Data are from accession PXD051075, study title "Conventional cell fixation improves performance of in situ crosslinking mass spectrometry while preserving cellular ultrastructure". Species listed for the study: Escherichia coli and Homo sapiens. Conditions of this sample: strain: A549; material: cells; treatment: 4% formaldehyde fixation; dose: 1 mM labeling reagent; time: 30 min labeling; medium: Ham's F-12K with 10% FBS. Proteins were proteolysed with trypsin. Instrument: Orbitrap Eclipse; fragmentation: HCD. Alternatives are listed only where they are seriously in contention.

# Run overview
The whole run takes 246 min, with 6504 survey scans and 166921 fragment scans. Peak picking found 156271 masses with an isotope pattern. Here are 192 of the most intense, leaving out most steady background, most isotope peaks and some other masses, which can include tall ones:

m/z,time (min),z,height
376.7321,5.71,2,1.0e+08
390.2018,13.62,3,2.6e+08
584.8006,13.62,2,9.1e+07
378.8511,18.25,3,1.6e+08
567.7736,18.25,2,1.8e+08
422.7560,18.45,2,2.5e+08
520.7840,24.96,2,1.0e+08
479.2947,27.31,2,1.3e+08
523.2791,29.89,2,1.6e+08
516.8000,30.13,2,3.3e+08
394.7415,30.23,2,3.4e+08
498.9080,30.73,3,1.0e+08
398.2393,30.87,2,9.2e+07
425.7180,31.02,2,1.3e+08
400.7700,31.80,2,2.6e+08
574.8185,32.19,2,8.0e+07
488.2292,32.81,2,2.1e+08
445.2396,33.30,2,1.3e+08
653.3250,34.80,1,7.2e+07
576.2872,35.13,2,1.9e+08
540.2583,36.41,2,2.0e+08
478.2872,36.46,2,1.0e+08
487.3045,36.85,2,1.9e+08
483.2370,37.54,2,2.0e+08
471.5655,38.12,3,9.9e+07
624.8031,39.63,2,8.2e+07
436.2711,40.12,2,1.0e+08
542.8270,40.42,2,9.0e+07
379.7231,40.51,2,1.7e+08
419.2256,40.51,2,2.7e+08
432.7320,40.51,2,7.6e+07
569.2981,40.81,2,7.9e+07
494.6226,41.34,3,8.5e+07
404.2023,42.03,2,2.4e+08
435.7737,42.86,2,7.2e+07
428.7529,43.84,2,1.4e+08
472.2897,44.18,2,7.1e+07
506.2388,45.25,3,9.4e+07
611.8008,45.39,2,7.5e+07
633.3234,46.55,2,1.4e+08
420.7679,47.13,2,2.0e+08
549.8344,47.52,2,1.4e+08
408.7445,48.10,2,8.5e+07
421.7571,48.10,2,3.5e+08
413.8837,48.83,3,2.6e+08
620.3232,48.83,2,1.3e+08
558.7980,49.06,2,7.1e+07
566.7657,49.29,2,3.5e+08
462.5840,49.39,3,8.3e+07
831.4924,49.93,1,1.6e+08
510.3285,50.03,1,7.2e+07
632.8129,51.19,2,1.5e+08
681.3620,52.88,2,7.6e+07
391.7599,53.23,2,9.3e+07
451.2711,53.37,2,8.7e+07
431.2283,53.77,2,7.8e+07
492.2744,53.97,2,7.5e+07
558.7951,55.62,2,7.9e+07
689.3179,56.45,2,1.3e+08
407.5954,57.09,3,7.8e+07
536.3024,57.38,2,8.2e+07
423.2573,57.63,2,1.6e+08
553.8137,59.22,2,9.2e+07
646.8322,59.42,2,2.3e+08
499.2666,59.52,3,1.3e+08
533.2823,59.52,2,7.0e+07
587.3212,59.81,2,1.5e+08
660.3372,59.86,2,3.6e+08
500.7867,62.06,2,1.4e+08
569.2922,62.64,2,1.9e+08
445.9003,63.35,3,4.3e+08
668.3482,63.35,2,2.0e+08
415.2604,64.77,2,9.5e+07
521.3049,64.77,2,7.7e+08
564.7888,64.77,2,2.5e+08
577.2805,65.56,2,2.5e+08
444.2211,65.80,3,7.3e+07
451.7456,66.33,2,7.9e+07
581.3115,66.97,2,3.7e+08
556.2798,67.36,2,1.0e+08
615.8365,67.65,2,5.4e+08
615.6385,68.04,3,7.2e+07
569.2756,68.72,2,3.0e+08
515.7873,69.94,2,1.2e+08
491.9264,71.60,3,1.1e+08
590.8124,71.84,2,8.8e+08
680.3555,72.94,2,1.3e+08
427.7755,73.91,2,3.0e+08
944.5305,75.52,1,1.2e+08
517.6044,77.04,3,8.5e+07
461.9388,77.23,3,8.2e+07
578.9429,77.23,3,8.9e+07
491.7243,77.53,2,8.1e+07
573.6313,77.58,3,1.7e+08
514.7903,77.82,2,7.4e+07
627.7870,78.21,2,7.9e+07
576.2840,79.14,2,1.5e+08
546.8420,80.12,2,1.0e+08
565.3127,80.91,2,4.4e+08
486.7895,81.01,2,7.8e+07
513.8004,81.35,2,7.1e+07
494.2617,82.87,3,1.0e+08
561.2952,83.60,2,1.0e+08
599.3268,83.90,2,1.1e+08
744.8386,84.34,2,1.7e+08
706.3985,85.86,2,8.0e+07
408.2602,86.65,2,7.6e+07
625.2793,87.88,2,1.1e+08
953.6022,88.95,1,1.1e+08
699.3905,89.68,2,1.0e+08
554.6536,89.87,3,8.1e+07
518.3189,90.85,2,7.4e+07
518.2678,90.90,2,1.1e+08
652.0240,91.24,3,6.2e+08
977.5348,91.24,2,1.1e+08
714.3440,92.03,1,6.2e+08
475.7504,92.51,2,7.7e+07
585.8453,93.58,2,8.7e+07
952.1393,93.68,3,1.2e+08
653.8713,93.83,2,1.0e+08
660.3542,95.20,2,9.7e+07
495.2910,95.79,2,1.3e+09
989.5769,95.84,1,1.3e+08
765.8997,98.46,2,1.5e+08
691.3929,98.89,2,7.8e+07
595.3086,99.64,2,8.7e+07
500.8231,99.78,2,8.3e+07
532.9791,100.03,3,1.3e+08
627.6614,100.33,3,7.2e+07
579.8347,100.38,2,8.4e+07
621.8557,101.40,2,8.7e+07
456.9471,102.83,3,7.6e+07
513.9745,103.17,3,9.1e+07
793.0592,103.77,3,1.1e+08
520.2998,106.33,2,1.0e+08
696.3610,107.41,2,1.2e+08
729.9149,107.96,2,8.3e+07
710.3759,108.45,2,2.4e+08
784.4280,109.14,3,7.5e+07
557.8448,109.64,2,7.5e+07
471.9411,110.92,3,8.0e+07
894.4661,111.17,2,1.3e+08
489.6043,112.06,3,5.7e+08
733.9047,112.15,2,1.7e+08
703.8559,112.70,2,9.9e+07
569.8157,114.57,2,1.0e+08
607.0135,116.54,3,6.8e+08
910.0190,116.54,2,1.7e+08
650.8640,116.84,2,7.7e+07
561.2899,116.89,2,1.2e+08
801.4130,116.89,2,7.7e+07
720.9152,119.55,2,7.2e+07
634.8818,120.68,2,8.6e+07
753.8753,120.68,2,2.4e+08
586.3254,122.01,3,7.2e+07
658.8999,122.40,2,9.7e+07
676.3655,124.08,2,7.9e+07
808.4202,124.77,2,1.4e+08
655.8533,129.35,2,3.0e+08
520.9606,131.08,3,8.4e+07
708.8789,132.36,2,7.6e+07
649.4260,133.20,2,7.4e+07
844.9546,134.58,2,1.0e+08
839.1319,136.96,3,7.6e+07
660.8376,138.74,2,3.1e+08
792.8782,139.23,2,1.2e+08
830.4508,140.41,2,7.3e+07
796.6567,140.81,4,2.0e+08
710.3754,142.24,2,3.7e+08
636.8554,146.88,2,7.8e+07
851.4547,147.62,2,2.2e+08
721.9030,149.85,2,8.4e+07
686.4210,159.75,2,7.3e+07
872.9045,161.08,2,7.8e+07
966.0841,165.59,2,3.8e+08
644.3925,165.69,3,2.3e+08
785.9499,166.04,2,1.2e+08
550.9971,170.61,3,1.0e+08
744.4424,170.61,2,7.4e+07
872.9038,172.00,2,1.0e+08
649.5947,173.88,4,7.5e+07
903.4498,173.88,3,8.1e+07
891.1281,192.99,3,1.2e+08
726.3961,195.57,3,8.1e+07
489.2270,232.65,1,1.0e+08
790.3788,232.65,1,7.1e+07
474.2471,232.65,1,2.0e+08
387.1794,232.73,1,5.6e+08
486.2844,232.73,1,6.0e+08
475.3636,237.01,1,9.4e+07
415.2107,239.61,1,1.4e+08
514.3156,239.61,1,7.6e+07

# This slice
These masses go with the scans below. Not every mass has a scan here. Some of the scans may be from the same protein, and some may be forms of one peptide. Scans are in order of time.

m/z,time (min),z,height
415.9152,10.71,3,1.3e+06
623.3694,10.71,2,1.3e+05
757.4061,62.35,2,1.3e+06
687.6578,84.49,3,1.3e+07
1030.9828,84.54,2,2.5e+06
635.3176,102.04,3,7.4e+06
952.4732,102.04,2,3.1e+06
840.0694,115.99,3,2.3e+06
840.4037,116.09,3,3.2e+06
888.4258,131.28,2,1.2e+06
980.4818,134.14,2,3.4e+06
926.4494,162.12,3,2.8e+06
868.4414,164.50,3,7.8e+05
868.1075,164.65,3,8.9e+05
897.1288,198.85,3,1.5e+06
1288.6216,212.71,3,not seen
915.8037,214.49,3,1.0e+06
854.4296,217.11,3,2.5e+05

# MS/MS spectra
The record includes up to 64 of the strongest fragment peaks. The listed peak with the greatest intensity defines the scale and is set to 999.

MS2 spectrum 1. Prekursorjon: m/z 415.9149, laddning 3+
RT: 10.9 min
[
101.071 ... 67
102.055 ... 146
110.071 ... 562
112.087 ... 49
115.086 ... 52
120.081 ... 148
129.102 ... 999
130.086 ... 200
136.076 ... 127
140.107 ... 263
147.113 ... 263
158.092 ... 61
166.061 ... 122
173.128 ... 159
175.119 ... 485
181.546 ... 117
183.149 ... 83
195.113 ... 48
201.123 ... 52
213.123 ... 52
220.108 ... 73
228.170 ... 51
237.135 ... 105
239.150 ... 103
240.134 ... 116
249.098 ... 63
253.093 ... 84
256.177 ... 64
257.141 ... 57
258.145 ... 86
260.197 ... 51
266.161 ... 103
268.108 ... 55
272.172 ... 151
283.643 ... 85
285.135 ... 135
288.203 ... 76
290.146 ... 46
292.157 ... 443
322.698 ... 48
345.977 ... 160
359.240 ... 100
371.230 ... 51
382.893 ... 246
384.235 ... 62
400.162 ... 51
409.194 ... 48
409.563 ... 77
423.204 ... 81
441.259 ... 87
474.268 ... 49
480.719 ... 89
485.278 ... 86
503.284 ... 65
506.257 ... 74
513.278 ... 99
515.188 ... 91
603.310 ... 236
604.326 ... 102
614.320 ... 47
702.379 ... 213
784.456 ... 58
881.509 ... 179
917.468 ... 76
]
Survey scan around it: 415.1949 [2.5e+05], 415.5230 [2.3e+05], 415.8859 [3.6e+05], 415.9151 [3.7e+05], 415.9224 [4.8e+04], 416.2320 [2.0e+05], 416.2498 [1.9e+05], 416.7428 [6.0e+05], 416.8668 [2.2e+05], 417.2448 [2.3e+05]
Labelled peaks: y1+ +K at 147.113, y4+ +VQE at 503.284, y6+ +PK[Propionyl] at 784.456, y7+ +P at 881.509, y7++ at 441.259, y9+++ +HK at 382.893, b2+ +VH at 237.135, y1-H2O+ at 129.102, y1-NH3+ at 130.086, y2-H2O+ at 258.145, immonium Q at 101.071, immonium E at 102.055, immonium H at 110.071
Rank 1: VHKPPK[Propionyl]VQEK
Confidence: 0.85

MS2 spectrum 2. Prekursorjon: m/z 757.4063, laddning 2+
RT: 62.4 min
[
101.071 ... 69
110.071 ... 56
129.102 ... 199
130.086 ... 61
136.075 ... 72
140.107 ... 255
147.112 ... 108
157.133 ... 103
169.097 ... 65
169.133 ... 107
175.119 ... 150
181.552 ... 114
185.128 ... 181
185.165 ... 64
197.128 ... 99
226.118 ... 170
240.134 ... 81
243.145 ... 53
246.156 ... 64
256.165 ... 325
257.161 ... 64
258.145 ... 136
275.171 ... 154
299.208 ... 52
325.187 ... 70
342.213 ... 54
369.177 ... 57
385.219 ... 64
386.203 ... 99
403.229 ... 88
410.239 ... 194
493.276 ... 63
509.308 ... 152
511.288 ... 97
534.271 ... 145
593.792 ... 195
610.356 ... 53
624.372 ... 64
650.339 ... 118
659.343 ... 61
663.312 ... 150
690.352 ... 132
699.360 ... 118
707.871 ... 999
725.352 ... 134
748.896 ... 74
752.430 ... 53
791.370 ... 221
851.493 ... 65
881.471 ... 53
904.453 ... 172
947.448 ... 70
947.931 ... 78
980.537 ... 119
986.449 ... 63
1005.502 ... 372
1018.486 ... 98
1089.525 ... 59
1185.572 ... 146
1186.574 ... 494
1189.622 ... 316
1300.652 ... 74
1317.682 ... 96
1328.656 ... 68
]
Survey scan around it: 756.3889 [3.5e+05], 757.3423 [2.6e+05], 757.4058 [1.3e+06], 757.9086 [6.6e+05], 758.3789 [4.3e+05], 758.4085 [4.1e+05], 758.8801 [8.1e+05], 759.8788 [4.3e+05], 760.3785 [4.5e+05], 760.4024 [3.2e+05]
Labelled peaks: y1+ +K at 147.112, y2+ +Q at 275.171, y3+ +Q at 403.229, y4+ +M at 534.271, y5+ +E at 663.312, y6+ +Q at 791.370, y7+ +I at 904.453, y8+ +T at 1005.502, y9+ +K[Propionyl] at 1189.622, y10+ +Q at 1317.682, y10++ at 659.343, y11++ +P at 707.871, b2+ +VP at 197.128, b3+ +Q at 325.187, b4+ +K[Propionyl] at 509.308, b5+ +T at 610.356, b7+ +IQ at 851.493, b8+ +E at 980.537, y1-H2O+ at 129.102, y1-NH3+ at 130.086, y2-H2O+ at 257.161, y2-NH3+ at 258.145, y3-H2O+ at 385.219, y3-NH3+ at 386.203, y10-NH3+ at 1300.652, y10-H2O++ at 650.339, y11-NH3++ at 699.360, a2+ at 169.133, precursor-NH3++ at 748.896, int(PQ) at 226.118, int(PQK[Propionyl]) at 410.239, int(PQK[Propionyl]T) at 511.288, int(PQK[Propionyl]TI) at 624.372, int(PQK[Propionyl]TIQ) at 752.430, immonium Q at 101.071
Rank 1: VPQK[Propionyl]TIQEMQQK
Confidence: 0.90

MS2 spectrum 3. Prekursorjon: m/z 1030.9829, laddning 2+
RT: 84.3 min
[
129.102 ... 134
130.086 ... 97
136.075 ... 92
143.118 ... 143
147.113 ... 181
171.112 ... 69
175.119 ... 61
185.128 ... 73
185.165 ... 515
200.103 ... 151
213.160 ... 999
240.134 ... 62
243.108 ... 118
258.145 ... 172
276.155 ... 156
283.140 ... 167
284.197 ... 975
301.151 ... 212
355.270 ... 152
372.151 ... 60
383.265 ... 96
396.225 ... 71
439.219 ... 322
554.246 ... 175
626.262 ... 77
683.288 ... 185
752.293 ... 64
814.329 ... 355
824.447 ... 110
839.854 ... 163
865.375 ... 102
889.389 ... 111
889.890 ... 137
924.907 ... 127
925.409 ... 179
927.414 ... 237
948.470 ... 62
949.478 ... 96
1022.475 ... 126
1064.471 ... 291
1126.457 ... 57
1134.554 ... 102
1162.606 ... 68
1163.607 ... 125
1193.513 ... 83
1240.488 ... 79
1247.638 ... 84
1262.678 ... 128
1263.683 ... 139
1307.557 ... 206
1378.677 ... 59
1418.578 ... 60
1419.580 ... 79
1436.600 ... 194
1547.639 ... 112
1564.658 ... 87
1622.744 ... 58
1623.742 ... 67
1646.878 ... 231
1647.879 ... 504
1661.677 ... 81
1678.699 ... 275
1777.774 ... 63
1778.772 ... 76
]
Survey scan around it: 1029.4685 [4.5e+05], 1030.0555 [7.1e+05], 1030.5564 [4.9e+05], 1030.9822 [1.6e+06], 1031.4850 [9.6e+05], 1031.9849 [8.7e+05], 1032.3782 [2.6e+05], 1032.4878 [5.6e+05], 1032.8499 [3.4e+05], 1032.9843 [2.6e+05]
Labelled peaks: y1+ +K at 147.113, y2+ +E at 276.155, y3+ +Y at 439.219, y4+ +D at 554.246, y5+ +E at 683.288, y6+ +M at 814.329, y7+ +L at 927.414, y8+ +H at 1064.471, y9+ +E at 1193.513, y10+ +N at 1307.557, y11+ +E at 1436.600, y12+ +Q at 1564.658, y13+ +N at 1678.699, y13++ at 839.854, y14+ +V at 1777.774, y14++ at 889.389, y15++ +A at 924.907, b2+ +VL at 213.160, b3+ +A at 284.197, b4+ +V at 383.265, b10+ at 1134.554, b11+ +L at 1247.638, b12+ +M at 1378.677, b14+ +ED at 1622.744, y1-H2O+ at 129.102, y1-NH3+ at 130.086, y2-H2O+ at 258.145, y11-H2O+ at 1418.578, y11-NH3+ at 1419.580, y12-NH3+ at 1547.639, y13-NH3+ at 1661.677, a2+ at 185.165, a4+ at 355.270, precursor-NH3++ at 1022.475, int(AV-CO) at 143.118, int(AV) at 171.112, int(LA) at 185.128, int(NQ) at 243.108, int(NQE) at 372.151, immonium Y at 136.075, y14++ M+1 at 889.890, y15++ M+1 at 925.409, b14+ M+1 at 1623.742, y14+ M+1 at 1778.772
Rank 1: VLAVNQENEHLMEDYEK
Confidence: 0.99

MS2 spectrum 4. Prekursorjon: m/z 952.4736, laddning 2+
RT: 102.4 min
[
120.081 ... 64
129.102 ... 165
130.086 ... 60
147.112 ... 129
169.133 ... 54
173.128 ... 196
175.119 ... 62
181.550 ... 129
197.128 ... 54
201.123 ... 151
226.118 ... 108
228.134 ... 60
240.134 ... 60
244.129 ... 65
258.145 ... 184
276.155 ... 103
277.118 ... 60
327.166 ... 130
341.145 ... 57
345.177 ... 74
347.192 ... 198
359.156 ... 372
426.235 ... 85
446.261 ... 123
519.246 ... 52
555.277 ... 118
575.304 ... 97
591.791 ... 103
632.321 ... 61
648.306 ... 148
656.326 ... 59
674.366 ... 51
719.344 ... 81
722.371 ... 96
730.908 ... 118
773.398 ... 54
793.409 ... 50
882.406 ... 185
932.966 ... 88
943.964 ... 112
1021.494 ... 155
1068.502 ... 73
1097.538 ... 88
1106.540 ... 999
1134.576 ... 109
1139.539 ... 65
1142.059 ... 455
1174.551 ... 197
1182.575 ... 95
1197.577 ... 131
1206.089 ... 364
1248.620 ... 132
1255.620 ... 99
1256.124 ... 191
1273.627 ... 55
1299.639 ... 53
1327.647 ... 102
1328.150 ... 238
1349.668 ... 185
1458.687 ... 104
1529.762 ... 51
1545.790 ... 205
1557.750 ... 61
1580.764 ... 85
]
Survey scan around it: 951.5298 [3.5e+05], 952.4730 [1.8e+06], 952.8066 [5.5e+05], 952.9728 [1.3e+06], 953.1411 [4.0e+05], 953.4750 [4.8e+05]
Labelled peaks: y1+ +K at 147.112, y2+ +E at 276.155, y3+ +A at 347.192, y4+ +V at 446.261, y5+ +E at 575.304, y6+ +F at 722.371, y7+ +A at 793.409, y9+ +NN at 1021.494, y10+ +L at 1134.576, y11+ +N at 1248.620, y12+ +T at 1349.668, y14+ +PV at 1545.790, y14++ at 773.398, b2+ +KD at 244.129, b3+ +D at 359.156, b5+ +PV at 555.277, b6+ +T at 656.326, b11+ at 1182.575, b11++ at 591.791, b13+ +FE at 1458.687, b14+ +V at 1557.750, y1-H2O+ at 129.102, y1-NH3+ at 130.086, y2-H2O+ at 258.145, b2-H2O+ at 226.118, b3-H2O+ at 341.145, a14+ at 1529.762, precursor-NH3++ at 943.964, immonium F at 120.081
Rank 1: KDDPVTNLNNAFEVAEK
Confidence: 0.99
Probably co-isolated: SLGSVQAPSYGARPVSSAASVYAGAGGSGSR/3 at m/z 952.14, with y1+ at 175.119, b2+ at 201.123, b4+ at 345.177, y8+ at 648.306, y9+ at 719.344, y10+ at 882.406, y12+ at 1068.502, y13+ at 1139.539, y18+ at 1580.764

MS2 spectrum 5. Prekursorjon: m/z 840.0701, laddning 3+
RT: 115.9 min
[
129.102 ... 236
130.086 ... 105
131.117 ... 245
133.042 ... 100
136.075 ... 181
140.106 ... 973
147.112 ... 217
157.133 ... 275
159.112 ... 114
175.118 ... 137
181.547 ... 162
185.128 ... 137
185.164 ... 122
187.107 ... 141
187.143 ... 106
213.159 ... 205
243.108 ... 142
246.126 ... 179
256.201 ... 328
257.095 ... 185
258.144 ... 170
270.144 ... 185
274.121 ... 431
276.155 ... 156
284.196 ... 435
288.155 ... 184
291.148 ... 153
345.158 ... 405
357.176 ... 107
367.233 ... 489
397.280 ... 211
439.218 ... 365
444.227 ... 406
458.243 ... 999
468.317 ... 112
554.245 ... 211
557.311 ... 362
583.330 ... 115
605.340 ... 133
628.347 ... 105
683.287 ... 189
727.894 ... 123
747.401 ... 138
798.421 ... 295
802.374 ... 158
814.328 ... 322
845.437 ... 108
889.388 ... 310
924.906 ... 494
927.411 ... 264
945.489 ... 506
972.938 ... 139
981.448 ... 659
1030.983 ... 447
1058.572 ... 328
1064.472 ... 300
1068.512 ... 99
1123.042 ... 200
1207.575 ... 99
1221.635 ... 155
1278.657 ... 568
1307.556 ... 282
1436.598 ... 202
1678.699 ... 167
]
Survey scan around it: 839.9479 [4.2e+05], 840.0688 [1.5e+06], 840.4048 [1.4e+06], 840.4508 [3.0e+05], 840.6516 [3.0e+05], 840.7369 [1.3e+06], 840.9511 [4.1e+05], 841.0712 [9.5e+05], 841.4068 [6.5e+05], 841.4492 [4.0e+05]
Compared with scan 3, this peptide measures about 457.24 Da heavier. Shared peaks include scan 3's y6+, y7+, y8+, y10+, y11+, y13+, y14++ and y15++.
Labelled peaks: y1+ +K at 147.112, y2+ +E at 276.155, y3+ +Y at 439.218, y4+ +D at 554.245, y5+ +E at 683.287, y6+ +M at 814.328, y7+ +L at 927.411, y8+ +H at 1064.472, y10+ +NE at 1307.556, y11+ +E at 1436.598, y13+ +NQ at 1678.699, y14++ +V at 889.388, y15++ +A at 924.906, y16++ +L at 981.448, y17++ +V at 1030.983, y18++ +K[Propionyl] at 1123.042, y19+++ +C[Carbamidomethyl] at 802.374, b2+ +IC[Carbamidomethyl] at 274.121, b3+ +K[Propionyl] at 458.243, b4+ +V at 557.311, y1-H2O+ at 129.102, y1-NH3+ at 130.086, y2-H2O+ at 258.144, y16-NH3++ at 972.938, a2+ at 246.126, int(LA-CO) at 157.133, int(LA) at 185.128, int(VL-CO) at 185.164, int(VL) at 213.159, int(NQ) at 243.108, int(K[Propionyl]V-CO) at 256.201, int(K[Propionyl]V) at 284.196, int(C[Carbamidomethyl]K[Propionyl]) at 345.158, int(K[Propionyl]VL) at 397.280, int(C[Carbamidomethyl]K[Propionyl]V) at 444.227, int(K[Propionyl]VLA) at 468.317, immonium C(cam) at 133.042, immonium Y at 136.075
Rank 1: IC[Carbamidomethyl]K[Propionyl]VLAVNQENEHLMEDYEK
Confidence: 0.90

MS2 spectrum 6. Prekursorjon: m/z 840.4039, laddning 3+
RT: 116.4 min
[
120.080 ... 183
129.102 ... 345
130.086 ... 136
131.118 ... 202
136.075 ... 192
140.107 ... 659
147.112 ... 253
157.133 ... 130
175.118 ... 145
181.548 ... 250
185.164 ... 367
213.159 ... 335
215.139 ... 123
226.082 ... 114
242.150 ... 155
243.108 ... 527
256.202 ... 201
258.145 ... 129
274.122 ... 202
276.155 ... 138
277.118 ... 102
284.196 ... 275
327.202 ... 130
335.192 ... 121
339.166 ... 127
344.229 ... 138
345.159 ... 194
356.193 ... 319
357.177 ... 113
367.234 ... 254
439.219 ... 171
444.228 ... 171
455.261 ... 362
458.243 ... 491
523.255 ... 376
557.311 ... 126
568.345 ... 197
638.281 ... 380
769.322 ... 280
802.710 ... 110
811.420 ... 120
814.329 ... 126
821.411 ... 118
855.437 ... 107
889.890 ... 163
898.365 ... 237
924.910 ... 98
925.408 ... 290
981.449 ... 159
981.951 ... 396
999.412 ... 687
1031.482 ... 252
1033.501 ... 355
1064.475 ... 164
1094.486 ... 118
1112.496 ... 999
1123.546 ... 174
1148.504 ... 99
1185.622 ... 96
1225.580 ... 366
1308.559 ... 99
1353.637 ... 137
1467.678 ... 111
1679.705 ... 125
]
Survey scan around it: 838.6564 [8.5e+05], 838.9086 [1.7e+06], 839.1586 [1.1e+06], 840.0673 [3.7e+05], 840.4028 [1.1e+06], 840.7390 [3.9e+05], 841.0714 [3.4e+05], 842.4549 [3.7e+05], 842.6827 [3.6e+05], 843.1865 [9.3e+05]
Labelled peaks: y1+ +K at 147.112, y2+ +E at 276.155, y3+ +Y at 439.219, y6+ +MED at 814.329, y8+ +HL at 1064.475, y15++ at 924.910, y16++ +L at 981.449, b2+ +IC[Carbamidomethyl] at 274.122, b3+ +K[Propionyl] at 458.243, b4+ +V at 557.311, y1-H2O+ at 129.102, y1-NH3+ at 130.086, y2-H2O+ at 258.145, b17-H2O++ at 1031.482, immonium Y at 136.075, y15++ M+1 at 925.408, y16++ M+1 at 981.951
Rank 1: IC[Carbamidomethyl]K[Propionyl]VLAVNQENEHLMEDYEK with an M+1 precursor
Confidence: 0.20
Also possible: IC[Carbamidomethyl]K[Propionyl]VLAVNQEN[Deamidated]EHLMEDYEK 0.15
The 1 Da shift has two readings: isotope or deamidation.

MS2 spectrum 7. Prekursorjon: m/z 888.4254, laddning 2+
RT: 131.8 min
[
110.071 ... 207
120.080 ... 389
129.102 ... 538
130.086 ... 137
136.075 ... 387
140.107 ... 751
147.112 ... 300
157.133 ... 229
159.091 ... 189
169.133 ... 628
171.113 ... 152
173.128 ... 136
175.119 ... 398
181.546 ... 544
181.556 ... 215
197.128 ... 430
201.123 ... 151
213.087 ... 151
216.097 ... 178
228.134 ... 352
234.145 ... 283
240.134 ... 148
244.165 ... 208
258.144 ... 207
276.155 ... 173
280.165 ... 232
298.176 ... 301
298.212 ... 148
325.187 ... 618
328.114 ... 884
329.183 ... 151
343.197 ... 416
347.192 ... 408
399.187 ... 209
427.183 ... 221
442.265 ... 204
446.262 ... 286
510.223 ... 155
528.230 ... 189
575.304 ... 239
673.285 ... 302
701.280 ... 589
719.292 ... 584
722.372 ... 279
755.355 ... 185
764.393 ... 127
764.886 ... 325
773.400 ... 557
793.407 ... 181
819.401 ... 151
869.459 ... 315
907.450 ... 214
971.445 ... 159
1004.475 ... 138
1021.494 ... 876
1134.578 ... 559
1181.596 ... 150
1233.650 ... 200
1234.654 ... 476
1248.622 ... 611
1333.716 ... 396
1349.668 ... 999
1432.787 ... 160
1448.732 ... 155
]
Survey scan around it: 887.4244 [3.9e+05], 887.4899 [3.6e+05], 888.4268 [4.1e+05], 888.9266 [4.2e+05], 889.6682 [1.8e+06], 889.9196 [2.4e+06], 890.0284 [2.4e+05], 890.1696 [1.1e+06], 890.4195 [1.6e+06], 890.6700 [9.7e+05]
Relative to scan 4, the neutral mass is about 128.10 Da lighter. Recurring here: scan 4's y5+, y6+, y7+, y9+, y10+, y11+, y12+ and y14++. Moved by the same mass: scan 4's b5+ to 427.183 (b4+ here), b6+ to 528.230 (b5+ here).
Labelled peaks: y1+ +K at 147.112, y2+ +E at 276.155, y3+ +A at 347.192, y4+ +V at 446.262, y5+ +E at 575.304, y6+ +F at 722.372, y7+ +A at 793.407, y8+ +N at 907.450, y9+ +N at 1021.494, y10+ +L at 1134.578, y11+ +N at 1248.622, y12+ +T at 1349.668, y13+ +V at 1448.732, y14++ +P at 773.400, b3+ +DDP at 328.114, b4+ +V at 427.183, b5+ +T at 528.230, b7+ +NL at 755.355, y1-H2O+ at 129.102, y1-NH3+ at 130.086, y2-H2O+ at 258.144, y3-H2O+ at 329.183, y9-NH3+ at 1004.475, y14-H2O++ at 764.393, y14-NH3++ at 764.886, b5-H2O+ at 510.223, a4+ at 399.187, int(PV-CO) at 169.133, int(VA) at 171.113, int(VT-CO) at 173.128, int(PV) at 197.128, int(VT) at 201.123, int(DP) at 213.087, int(TN) at 216.097, int(NL) at 228.134, int(PVT-H2O) at 280.165, int(PVT) at 298.176, immonium F at 120.080
Rank 1: DDPVTNLNNAFEVAEK
Confidence: 0.99

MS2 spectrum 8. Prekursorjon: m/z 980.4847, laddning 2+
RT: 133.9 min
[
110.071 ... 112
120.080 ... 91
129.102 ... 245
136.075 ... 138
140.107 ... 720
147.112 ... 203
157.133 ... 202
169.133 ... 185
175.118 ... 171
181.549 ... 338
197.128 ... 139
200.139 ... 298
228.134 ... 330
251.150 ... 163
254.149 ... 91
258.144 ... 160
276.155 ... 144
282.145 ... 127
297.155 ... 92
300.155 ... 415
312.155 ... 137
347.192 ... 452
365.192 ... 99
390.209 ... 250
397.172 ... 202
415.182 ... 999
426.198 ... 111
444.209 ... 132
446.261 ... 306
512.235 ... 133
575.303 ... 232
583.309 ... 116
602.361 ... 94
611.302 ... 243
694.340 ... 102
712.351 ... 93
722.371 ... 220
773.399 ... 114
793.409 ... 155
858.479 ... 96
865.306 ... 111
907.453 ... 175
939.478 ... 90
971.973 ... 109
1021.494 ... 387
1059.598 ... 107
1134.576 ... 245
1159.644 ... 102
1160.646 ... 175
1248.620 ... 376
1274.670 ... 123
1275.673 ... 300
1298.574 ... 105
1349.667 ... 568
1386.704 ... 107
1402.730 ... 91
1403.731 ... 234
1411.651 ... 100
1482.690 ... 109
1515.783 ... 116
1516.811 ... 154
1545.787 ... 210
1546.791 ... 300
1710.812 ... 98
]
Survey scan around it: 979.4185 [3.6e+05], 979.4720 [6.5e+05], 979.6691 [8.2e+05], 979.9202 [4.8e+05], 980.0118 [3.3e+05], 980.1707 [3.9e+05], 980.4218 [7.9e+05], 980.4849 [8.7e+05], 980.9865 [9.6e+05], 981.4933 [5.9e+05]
Compared with scan 4, the neutral mass is about 56.02 Da heavier. The peaks in common include scan 4's y6+, y7+, y9+, y10+, y11+, y12+, y14+ and y14++. Shifted by that mass: that scan's b2+ to 300.155, b3+ to 415.182, b5+ to 611.302, b6+ to 712.351.
Labelled peaks: y1+ +K at 147.112, y2+ +E at 276.155, y3+ +A at 347.192, y4+ +V at 446.261, y5+ +E at 575.303, y6+ +F at 722.371, y7+ +A at 793.409, y8+ +N at 907.453, y9+ +N at 1021.494, y10+ +L at 1134.576, y11+ +N at 1248.620, y12+ +T at 1349.667, y14+ +PV at 1545.787, y14++ at 773.399, b2+ +K[Propionyl]D at 300.155, b3+ +D at 415.182, b4+ +P at 512.235, b5+ +V at 611.302, b6+ +T at 712.351, b8+ +NL at 939.478, y1-H2O+ at 129.102, y2-H2O+ at 258.144, b2-H2O+ at 282.145, b3-H2O+ at 397.172, b6-H2O+ at 694.340, a1+ at 157.133, a5+ at 583.309, precursor-NH3++ at 971.973, int(PV-CO) at 169.133, int(PV) at 197.128, int(NL-CO) at 200.139, int(NL) at 228.134, int(DPV) at 312.155, immonium F at 120.080, y14+ M+1 at 1546.791
Rank 1: K[Propionyl]DDPVTNLNNAFEVAEK
Confidence: 0.85
Also possible: [Propionyl]-KDDPVTNLNNAFEVAEK 0.05
The site of the modification is ambiguous.

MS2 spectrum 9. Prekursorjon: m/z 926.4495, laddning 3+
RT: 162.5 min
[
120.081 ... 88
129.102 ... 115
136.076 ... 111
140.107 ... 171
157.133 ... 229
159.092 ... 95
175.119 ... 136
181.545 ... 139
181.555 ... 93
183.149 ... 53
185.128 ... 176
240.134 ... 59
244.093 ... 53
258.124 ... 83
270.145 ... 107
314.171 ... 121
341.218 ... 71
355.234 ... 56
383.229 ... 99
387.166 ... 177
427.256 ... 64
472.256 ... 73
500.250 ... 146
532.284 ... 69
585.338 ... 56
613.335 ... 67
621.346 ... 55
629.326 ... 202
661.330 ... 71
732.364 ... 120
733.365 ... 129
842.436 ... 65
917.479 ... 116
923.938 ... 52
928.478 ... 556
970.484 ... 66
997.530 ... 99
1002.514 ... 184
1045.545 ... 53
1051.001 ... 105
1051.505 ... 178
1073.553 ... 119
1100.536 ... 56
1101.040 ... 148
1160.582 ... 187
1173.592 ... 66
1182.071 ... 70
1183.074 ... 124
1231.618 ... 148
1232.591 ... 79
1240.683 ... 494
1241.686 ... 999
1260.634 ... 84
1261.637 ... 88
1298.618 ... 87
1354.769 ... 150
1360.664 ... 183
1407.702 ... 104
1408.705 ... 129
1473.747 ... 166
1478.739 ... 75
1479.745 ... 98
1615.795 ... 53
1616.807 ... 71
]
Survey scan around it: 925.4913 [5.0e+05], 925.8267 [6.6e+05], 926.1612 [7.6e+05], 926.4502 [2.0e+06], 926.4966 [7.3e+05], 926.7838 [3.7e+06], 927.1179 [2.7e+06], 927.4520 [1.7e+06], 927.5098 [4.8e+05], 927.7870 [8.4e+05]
Labelled peaks: y1+ +R at 175.119, y5+ at 532.284, y6+ +E at 661.330, y7+ +A at 732.364, b2+ +AI at 185.128, a2+ at 157.133, immonium F at 120.081, immonium Y at 136.076
Rank 1: AIMTYVSSFYHAFSGAQK[Propionyl]AETAANR
Confidence: 0.25

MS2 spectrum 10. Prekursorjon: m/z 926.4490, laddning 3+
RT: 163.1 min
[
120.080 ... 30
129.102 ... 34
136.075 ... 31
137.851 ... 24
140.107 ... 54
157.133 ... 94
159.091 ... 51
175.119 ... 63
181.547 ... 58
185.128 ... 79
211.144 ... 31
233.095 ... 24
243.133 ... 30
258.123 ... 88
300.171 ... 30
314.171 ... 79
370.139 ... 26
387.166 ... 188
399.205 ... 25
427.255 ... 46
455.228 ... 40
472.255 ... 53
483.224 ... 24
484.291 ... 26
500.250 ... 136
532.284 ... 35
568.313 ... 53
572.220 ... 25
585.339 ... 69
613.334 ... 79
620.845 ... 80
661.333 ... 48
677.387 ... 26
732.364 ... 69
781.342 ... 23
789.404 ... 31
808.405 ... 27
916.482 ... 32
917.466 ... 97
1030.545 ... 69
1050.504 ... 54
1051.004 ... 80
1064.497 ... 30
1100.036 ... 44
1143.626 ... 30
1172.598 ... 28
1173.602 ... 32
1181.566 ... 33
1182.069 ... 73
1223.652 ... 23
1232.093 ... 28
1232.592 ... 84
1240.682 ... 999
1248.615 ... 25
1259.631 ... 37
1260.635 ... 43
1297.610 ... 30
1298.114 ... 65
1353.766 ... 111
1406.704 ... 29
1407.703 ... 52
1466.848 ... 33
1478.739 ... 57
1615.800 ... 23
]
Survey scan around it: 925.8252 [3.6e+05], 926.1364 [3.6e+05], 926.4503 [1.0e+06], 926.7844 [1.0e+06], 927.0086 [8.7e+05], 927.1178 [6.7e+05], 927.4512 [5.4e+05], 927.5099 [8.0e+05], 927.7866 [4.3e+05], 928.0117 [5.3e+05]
Labelled peaks: y1+ +R at 175.119, y5+ at 532.284, y7+ +AE at 732.364, y8+ +K[Propionyl] at 916.482, y11+ +GAQ at 1172.598, y12+ +S at 1259.631, y13+ +F at 1406.704, b2+ +AI at 185.128, b4-H2O+ at 399.205, b19-NH3++ at 1050.504, a2+ at 157.133, immonium F at 120.080, immonium Y at 136.075, b19-NH3++ M+1 at 1051.004, y11+ M+1 at 1173.602, y12+ M+1 at 1260.635
Rank 1: AIMTYVSSFYHAFSGAQK[Propionyl]AETAANR
Confidence: 0.40

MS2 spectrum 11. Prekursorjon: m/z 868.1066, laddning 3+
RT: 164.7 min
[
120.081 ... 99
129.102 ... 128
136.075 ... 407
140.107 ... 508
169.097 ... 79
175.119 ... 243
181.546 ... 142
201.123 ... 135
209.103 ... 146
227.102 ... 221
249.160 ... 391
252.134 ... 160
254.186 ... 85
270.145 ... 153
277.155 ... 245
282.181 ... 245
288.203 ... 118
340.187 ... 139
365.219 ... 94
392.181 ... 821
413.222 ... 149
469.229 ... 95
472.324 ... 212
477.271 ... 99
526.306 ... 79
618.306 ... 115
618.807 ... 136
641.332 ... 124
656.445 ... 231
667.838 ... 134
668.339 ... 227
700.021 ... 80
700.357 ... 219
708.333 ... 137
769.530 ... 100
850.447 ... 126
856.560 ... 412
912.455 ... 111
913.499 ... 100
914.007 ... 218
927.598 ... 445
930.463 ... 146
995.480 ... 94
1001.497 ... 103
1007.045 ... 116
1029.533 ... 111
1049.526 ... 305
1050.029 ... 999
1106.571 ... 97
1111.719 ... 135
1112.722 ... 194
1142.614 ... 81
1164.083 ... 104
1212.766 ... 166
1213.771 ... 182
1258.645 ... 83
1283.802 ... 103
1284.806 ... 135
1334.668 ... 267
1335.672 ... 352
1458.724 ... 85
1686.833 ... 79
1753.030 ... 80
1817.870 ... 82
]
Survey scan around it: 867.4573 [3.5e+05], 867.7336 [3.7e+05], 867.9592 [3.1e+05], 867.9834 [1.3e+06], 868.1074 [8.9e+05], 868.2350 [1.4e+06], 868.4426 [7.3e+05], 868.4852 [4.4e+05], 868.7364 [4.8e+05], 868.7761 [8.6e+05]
Labelled peaks: y8+ at 930.463, y9+ +V at 1029.533, y10+ +I at 1142.614, y18++ at 1049.526, b2+ +YL at 277.155, b3+ +D at 392.181, b19++ at 1106.571, b20++ +D at 1164.083, y1-H2O+ at 129.102, y8-H2O+ at 912.455, a2+ at 249.160, int(PK[Propionyl]M) at 413.222, int(IPK[Propionyl]M) at 526.306, int(PK[Propionyl]MLD) at 641.332, immonium Y at 136.075
Rank 1: YLDIPK[Propionyl]MLDAEDIVNTARPDEK
Confidence: 0.25

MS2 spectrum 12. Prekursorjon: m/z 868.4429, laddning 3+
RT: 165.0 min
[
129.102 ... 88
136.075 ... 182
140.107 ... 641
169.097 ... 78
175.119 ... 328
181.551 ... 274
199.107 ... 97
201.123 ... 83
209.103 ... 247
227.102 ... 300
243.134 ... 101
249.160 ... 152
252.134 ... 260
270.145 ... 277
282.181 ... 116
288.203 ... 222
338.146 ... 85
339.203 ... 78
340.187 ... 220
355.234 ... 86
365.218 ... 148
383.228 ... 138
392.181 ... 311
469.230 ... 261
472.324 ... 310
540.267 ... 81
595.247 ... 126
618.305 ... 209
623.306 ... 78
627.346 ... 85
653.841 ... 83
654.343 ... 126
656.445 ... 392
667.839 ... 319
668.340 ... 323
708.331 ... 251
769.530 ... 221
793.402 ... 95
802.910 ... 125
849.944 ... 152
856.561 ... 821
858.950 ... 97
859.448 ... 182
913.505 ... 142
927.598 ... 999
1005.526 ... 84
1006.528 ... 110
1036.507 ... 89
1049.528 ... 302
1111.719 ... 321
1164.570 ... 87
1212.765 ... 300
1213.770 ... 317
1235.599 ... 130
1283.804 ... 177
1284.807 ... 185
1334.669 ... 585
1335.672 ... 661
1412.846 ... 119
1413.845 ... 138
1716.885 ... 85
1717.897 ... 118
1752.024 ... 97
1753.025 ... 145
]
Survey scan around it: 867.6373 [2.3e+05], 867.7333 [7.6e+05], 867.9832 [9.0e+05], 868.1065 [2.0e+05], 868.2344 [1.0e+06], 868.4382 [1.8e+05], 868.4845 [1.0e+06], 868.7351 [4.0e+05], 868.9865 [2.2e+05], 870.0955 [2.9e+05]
Labelled peaks: y18++ at 1049.528, b3+ +YLD at 392.181, a2+ at 249.160, immonium Y at 136.075
Rank 1: YLDIPKMLDAEDIVNTARPDEK[Propionyl] with an M+1 precursor
Confidence: 0.30
Also possible: YLDIPK[Propionyl]MLDAEDIVNTARPDEK with an M+1 precursor 0.05
The site of the modification is ambiguous.

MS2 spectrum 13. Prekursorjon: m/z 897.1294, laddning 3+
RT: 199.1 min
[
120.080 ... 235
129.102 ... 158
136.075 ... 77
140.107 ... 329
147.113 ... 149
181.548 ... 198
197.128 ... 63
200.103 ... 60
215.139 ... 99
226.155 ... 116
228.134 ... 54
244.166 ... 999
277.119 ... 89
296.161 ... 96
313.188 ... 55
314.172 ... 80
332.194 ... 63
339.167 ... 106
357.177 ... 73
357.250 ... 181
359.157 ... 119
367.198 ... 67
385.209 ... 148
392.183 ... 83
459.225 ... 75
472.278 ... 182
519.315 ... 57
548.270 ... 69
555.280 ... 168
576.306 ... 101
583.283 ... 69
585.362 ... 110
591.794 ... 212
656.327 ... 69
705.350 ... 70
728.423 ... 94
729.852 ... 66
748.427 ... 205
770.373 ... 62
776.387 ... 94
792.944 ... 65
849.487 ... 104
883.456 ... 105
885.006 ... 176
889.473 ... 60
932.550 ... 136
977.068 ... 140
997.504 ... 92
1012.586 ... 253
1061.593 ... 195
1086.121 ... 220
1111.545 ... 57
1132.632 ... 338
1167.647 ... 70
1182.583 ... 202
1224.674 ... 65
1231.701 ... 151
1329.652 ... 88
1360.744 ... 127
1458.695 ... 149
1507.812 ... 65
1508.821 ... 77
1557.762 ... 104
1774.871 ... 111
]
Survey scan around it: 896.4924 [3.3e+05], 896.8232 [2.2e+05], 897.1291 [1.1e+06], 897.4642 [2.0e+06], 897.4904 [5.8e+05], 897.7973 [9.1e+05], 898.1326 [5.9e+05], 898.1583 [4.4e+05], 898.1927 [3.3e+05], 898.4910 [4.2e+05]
Against scan 4, the neutral mass is about 785.43 Da heavier. Recurring here: that scan's b3+, b5+, b6+, b11+, b11++, b13+, b14+ and y1+. Moved by the same mass: that scan's y2+ to 1061.593 (y8+ here), y3+ to 1132.632 (y9+ here), y4+ to 1231.701 (y10+ here), y5+ to 1360.744 (y11+ here), y6+ to 1507.812 (y12+ here).
Labelled peaks: y1+ +K at 147.113, y2+ +P at 244.166, y3+ +I at 357.250, y4+ +D at 472.278, y5+ +L at 585.362, y6+ +Y at 748.427, y7+ +K[Propionyl] at 932.550, y8+ +E at 1061.593, y9+ +A at 1132.632, y10+ +V at 1231.701, y11+ +E at 1360.744, y12+ +F at 1507.812, b3+ +KDD at 359.157, b5+ +PV at 555.280, b6+ +T at 656.327, b7+ +N at 770.373, b8+ +L at 883.456, b9+ +N at 997.504, b10+ +N at 1111.545, b11+ +A at 1182.583, b11++ at 591.794, b12+ +F at 1329.652, b13+ +E at 1458.695, b13++ at 729.852, b14+ +V at 1557.762, y1-H2O+ at 129.102, y2-H2O+ at 226.155, b11-NH3++ at 583.283, int(PV) at 197.128, int(NL) at 228.134, int(FE) at 277.119, int(EK[Propionyl]-H2O) at 296.161, int(EK[Propionyl]) at 314.172, int(AEK[Propionyl]-H2O) at 367.198, int(AEK[Propionyl]) at 385.209, int(YLD) at 392.183, int(AEK[Propionyl]Y) at 548.270, int(K[Propionyl]YLD) at 576.306, immonium F at 120.080, immonium Y at 136.075, y12+ M+1 at 1508.821
Rank 1: KDDPVTNLNNAFEVAEK[Propionyl]YLDIPK
Confidence: 0.90

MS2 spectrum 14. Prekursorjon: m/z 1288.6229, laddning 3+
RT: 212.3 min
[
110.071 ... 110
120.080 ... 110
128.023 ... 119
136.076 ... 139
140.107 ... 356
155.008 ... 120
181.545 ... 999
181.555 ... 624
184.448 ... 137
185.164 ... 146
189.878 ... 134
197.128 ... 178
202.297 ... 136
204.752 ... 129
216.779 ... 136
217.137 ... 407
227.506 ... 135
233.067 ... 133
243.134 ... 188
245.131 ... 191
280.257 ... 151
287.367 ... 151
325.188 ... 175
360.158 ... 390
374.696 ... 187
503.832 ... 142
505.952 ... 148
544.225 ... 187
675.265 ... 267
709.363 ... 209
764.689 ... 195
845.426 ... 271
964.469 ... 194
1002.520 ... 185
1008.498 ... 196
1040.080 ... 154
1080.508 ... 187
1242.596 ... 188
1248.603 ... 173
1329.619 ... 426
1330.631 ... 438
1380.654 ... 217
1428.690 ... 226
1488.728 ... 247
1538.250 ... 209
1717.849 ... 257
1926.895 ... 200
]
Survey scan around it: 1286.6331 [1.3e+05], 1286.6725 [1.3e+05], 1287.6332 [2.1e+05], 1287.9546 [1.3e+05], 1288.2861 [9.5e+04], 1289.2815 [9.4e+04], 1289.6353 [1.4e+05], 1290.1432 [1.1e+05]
Labelled peaks: y8+ at 845.426, y9+ +Y at 1008.498, y11+ +SF at 1242.596, y12+ +S at 1329.619, y13+ +V at 1428.690, y26++ at 1488.728, y27++ +V at 1538.250, b2+ +ML at 245.131, b3+ +D at 360.158, b6+ +AED at 675.265, b12+ at 1330.631, b17+ at 1926.895, a2+ at 217.137, immonium H at 110.071, immonium F at 120.080, immonium Y at 136.076
Rank 1: MLDAEDIVN[Deamidated]TARPDEK[Propionyl]AIMTYVSSFYHAFSGAQK with an M+1 precursor
Confidence: 0.25
Also possible: MLDAEDIVNTARPDEK[Propionyl]AIMTYVSSFYHAFSGAQK with an M+2 precursor 0.10
The 1 Da shift has two readings: isotope or deamidation.

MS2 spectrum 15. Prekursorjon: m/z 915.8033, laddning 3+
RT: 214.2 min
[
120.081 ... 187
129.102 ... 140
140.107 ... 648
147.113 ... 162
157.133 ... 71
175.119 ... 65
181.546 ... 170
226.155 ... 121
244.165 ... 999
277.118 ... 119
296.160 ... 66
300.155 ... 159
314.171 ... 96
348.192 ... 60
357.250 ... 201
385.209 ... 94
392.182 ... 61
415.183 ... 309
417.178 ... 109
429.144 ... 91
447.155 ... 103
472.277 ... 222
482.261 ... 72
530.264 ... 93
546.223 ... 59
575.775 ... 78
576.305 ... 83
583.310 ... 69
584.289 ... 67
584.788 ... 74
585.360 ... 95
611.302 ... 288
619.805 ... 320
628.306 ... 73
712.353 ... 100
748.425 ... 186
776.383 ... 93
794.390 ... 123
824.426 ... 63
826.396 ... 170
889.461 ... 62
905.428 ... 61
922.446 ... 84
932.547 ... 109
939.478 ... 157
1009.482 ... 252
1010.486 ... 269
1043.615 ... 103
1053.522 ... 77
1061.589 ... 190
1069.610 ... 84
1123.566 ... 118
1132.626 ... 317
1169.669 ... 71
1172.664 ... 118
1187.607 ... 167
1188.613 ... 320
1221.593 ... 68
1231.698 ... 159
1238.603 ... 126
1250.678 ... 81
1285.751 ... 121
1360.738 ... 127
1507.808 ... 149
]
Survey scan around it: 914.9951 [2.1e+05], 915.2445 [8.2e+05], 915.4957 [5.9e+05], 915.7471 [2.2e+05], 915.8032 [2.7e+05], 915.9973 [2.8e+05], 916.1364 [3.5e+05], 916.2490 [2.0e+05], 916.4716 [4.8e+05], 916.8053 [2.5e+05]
Labelled peaks: y1+ +K at 147.113, y2+ +P at 244.165, y3+ +I at 357.250, y4+ +D at 472.277, y5+ +L at 585.360, y6+ +Y at 748.425, y7+ +K[Propionyl] at 932.547, y8+ +E at 1061.589, y9+ +A at 1132.626, y10+ +V at 1231.698, y11+ +E at 1360.738, y12+ +F at 1507.808, b2+ +[Propionyl]-KD at 300.155, b3+ +D at 415.183, b5+ +PV at 611.302, b6+ +T at 712.353, b7+ +N at 826.396, b8+ +L at 939.478, b9+ +N at 1053.522, b10++ +N at 584.289, b11+ +A at 1238.603, b11++ at 619.805, y1-H2O+ at 129.102, y2-H2O+ at 226.155, b8-NH3+ at 922.446, b10-NH3++ at 575.775, a1+ at 157.133, a5+ at 583.310, int(FE) at 277.118, int(EK[Propionyl]-H2O) at 296.160, int(EK[Propionyl]) at 314.171, int(K[Propionyl]Y) at 348.192, int(AEK[Propionyl]) at 385.209, int(YLD) at 392.182, int(K[Propionyl]YLD) at 576.305, immonium F at 120.081, b10++ M+1 at 584.788
Rank 1: [Propionyl]-KDDPVTNLNNAFEVAEK[Propionyl]YLDIPK
Confidence: 0.45
Also possible: K[Propionyl]DDPVTNLNNAFEVAEK[Propionyl]YLDIPK 0.40
The site of the modification is ambiguous.

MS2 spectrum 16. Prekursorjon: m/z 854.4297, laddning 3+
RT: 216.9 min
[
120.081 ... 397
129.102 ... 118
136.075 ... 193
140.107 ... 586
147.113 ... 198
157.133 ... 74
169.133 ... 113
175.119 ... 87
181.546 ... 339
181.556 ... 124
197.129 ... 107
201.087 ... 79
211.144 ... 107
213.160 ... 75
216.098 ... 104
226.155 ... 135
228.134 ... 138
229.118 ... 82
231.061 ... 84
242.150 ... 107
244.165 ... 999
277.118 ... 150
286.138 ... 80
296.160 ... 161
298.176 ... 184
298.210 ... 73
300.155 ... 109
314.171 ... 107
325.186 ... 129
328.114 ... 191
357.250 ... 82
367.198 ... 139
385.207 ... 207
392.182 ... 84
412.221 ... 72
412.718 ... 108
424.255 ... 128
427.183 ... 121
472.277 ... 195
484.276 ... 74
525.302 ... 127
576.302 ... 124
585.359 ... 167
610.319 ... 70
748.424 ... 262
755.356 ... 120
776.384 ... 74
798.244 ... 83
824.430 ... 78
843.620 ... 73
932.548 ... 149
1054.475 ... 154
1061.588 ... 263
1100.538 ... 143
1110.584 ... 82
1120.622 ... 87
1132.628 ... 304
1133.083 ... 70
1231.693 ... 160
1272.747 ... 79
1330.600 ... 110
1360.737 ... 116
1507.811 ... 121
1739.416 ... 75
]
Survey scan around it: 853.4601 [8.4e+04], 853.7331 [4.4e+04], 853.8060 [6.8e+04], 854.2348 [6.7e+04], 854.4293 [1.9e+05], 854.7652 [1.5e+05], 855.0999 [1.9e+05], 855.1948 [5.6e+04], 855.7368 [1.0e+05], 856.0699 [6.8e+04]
Compared with scan 13, the neutral mass is about 128.10 Da lighter. Shared peaks include scan 13's y5+, y6+, y7+, y8+, y9+, y10+, y11+ and y12+. Shifted by that mass: that scan's b3+ to 231.061 (b2+ here), b5+ to 427.183 (b4+ here), b8+ to 755.356 (b7+ here), b11+ to 1054.475 (b10+ here), b13+ to 1330.600 (b12+ here).
Labelled peaks: y1+ +K at 147.113, y2+ +P at 244.165, y3+ +I at 357.250, y4+ +D at 472.277, y5+ +L at 585.359, y6+ +Y at 748.424, y7+ +K[Propionyl] at 932.548, y8+ +E at 1061.588, y9+ +A at 1132.628, y10+ +V at 1231.693, y11+ +E at 1360.737, y12+ +F at 1507.811, b2+ +DD at 231.061, b3+ +P at 328.114, b4+ +V at 427.183, b7+ +TNL at 755.356, b10+ +NNA at 1054.475, b12+ +FE at 1330.600, y1-H2O+ at 129.102, y2-H2O+ at 226.155, int(PV-CO) at 169.133, int(PV) at 197.129, int(AE) at 201.087, int(IP) at 211.144, int(TN) at 216.098, int(NL) at 228.134, int(EV) at 229.118, int(FE) at 277.118, int(EK[Propionyl]-H2O) at 296.160, int(PVT) at 298.176, int(EVA) at 300.155, int(EK[Propionyl]) at 314.171, int(AEK[Propionyl]-H2O) at 367.198, int(AEK[Propionyl]) at 385.207, int(YLD) at 392.182, int(PVTN) at 412.221, int(VAEK[Propionyl]) at 484.276, int(PVTNL) at 525.302, int(K[Propionyl]YLD) at 576.302, immonium F at 120.081, immonium Y at 136.075
Rank 1: DDPVTNLNNAFEVAEK[Propionyl]YLDIPK
Confidence: 0.90

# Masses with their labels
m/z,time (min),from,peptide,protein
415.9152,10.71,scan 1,VHKPPK[Propionyl]VQEK,ACTN4
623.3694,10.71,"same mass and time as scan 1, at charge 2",VHKPPK[Propionyl]VQEK,ACTN4
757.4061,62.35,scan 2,VPQK[Propionyl]TIQEMQQK,ACTN4
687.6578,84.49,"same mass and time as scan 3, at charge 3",VLAVNQENEHLMEDYEK,ACTN4
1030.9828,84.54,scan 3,VLAVNQENEHLMEDYEK,ACTN4
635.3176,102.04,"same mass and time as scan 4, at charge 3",KDDPVTNLNNAFEVAEK,ACTN4
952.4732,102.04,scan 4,KDDPVTNLNNAFEVAEK,ACTN4
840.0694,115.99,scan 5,IC[Carbamidomethyl]K[Propionyl]VLAVNQENEHLMEDYEK,ACTN4
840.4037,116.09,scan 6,IC[Carbamidomethyl]K[Propionyl]VLAVNQENEHLMEDYEK with an M+1 precursor (only a guess),"ACTN4, if the peptide is right"
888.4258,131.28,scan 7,DDPVTNLNNAFEVAEK,ACTN4
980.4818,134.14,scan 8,K[Propionyl]DDPVTNLNNAFEVAEK (site uncertain),ACTN4
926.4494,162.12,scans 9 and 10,AIMTYVSSFYHAFSGAQK[Propionyl]AETAANR (only a guess),"ACTN4 (or a close relative), if the peptide is right"
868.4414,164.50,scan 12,YLDIPKMLDAEDIVNTARPDEK[Propionyl] with an M+1 precursor (only a guess),"ACTN4, if the peptide is right"
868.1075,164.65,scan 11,YLDIPK[Propionyl]MLDAEDIVNTARPDEK (only a guess),"ACTN4, if the peptide is right"
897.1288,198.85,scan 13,KDDPVTNLNNAFEVAEK[Propionyl]YLDIPK,ACTN4
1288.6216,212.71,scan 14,MLDAEDIVN[Deamidated]TARPDEK[Propionyl]AIMTYVSSFYHAFSGAQK with an M+1 precursor (only a guess),"ACTN4, if the peptide is right"
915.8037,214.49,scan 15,[Propionyl]-KDDPVTNLNNAFEVAEK[Propionyl]YLDIPK (site uncertain),ACTN4
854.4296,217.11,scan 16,DDPVTNLNNAFEVAEK[Propionyl]YLDIPK,ACTN4

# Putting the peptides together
- Scans 1, 2, 3, 4, 5, 7, 8, 13, 15 and 16: 8 peptides of Alpha-actinin-4 (ACTN4, O43707). These scans cover residues 217-239, 281-300, 320-331 and 341-350 of its 911 residues. Scans 6, 9, 10, 11, 12 and 14 may belong here too.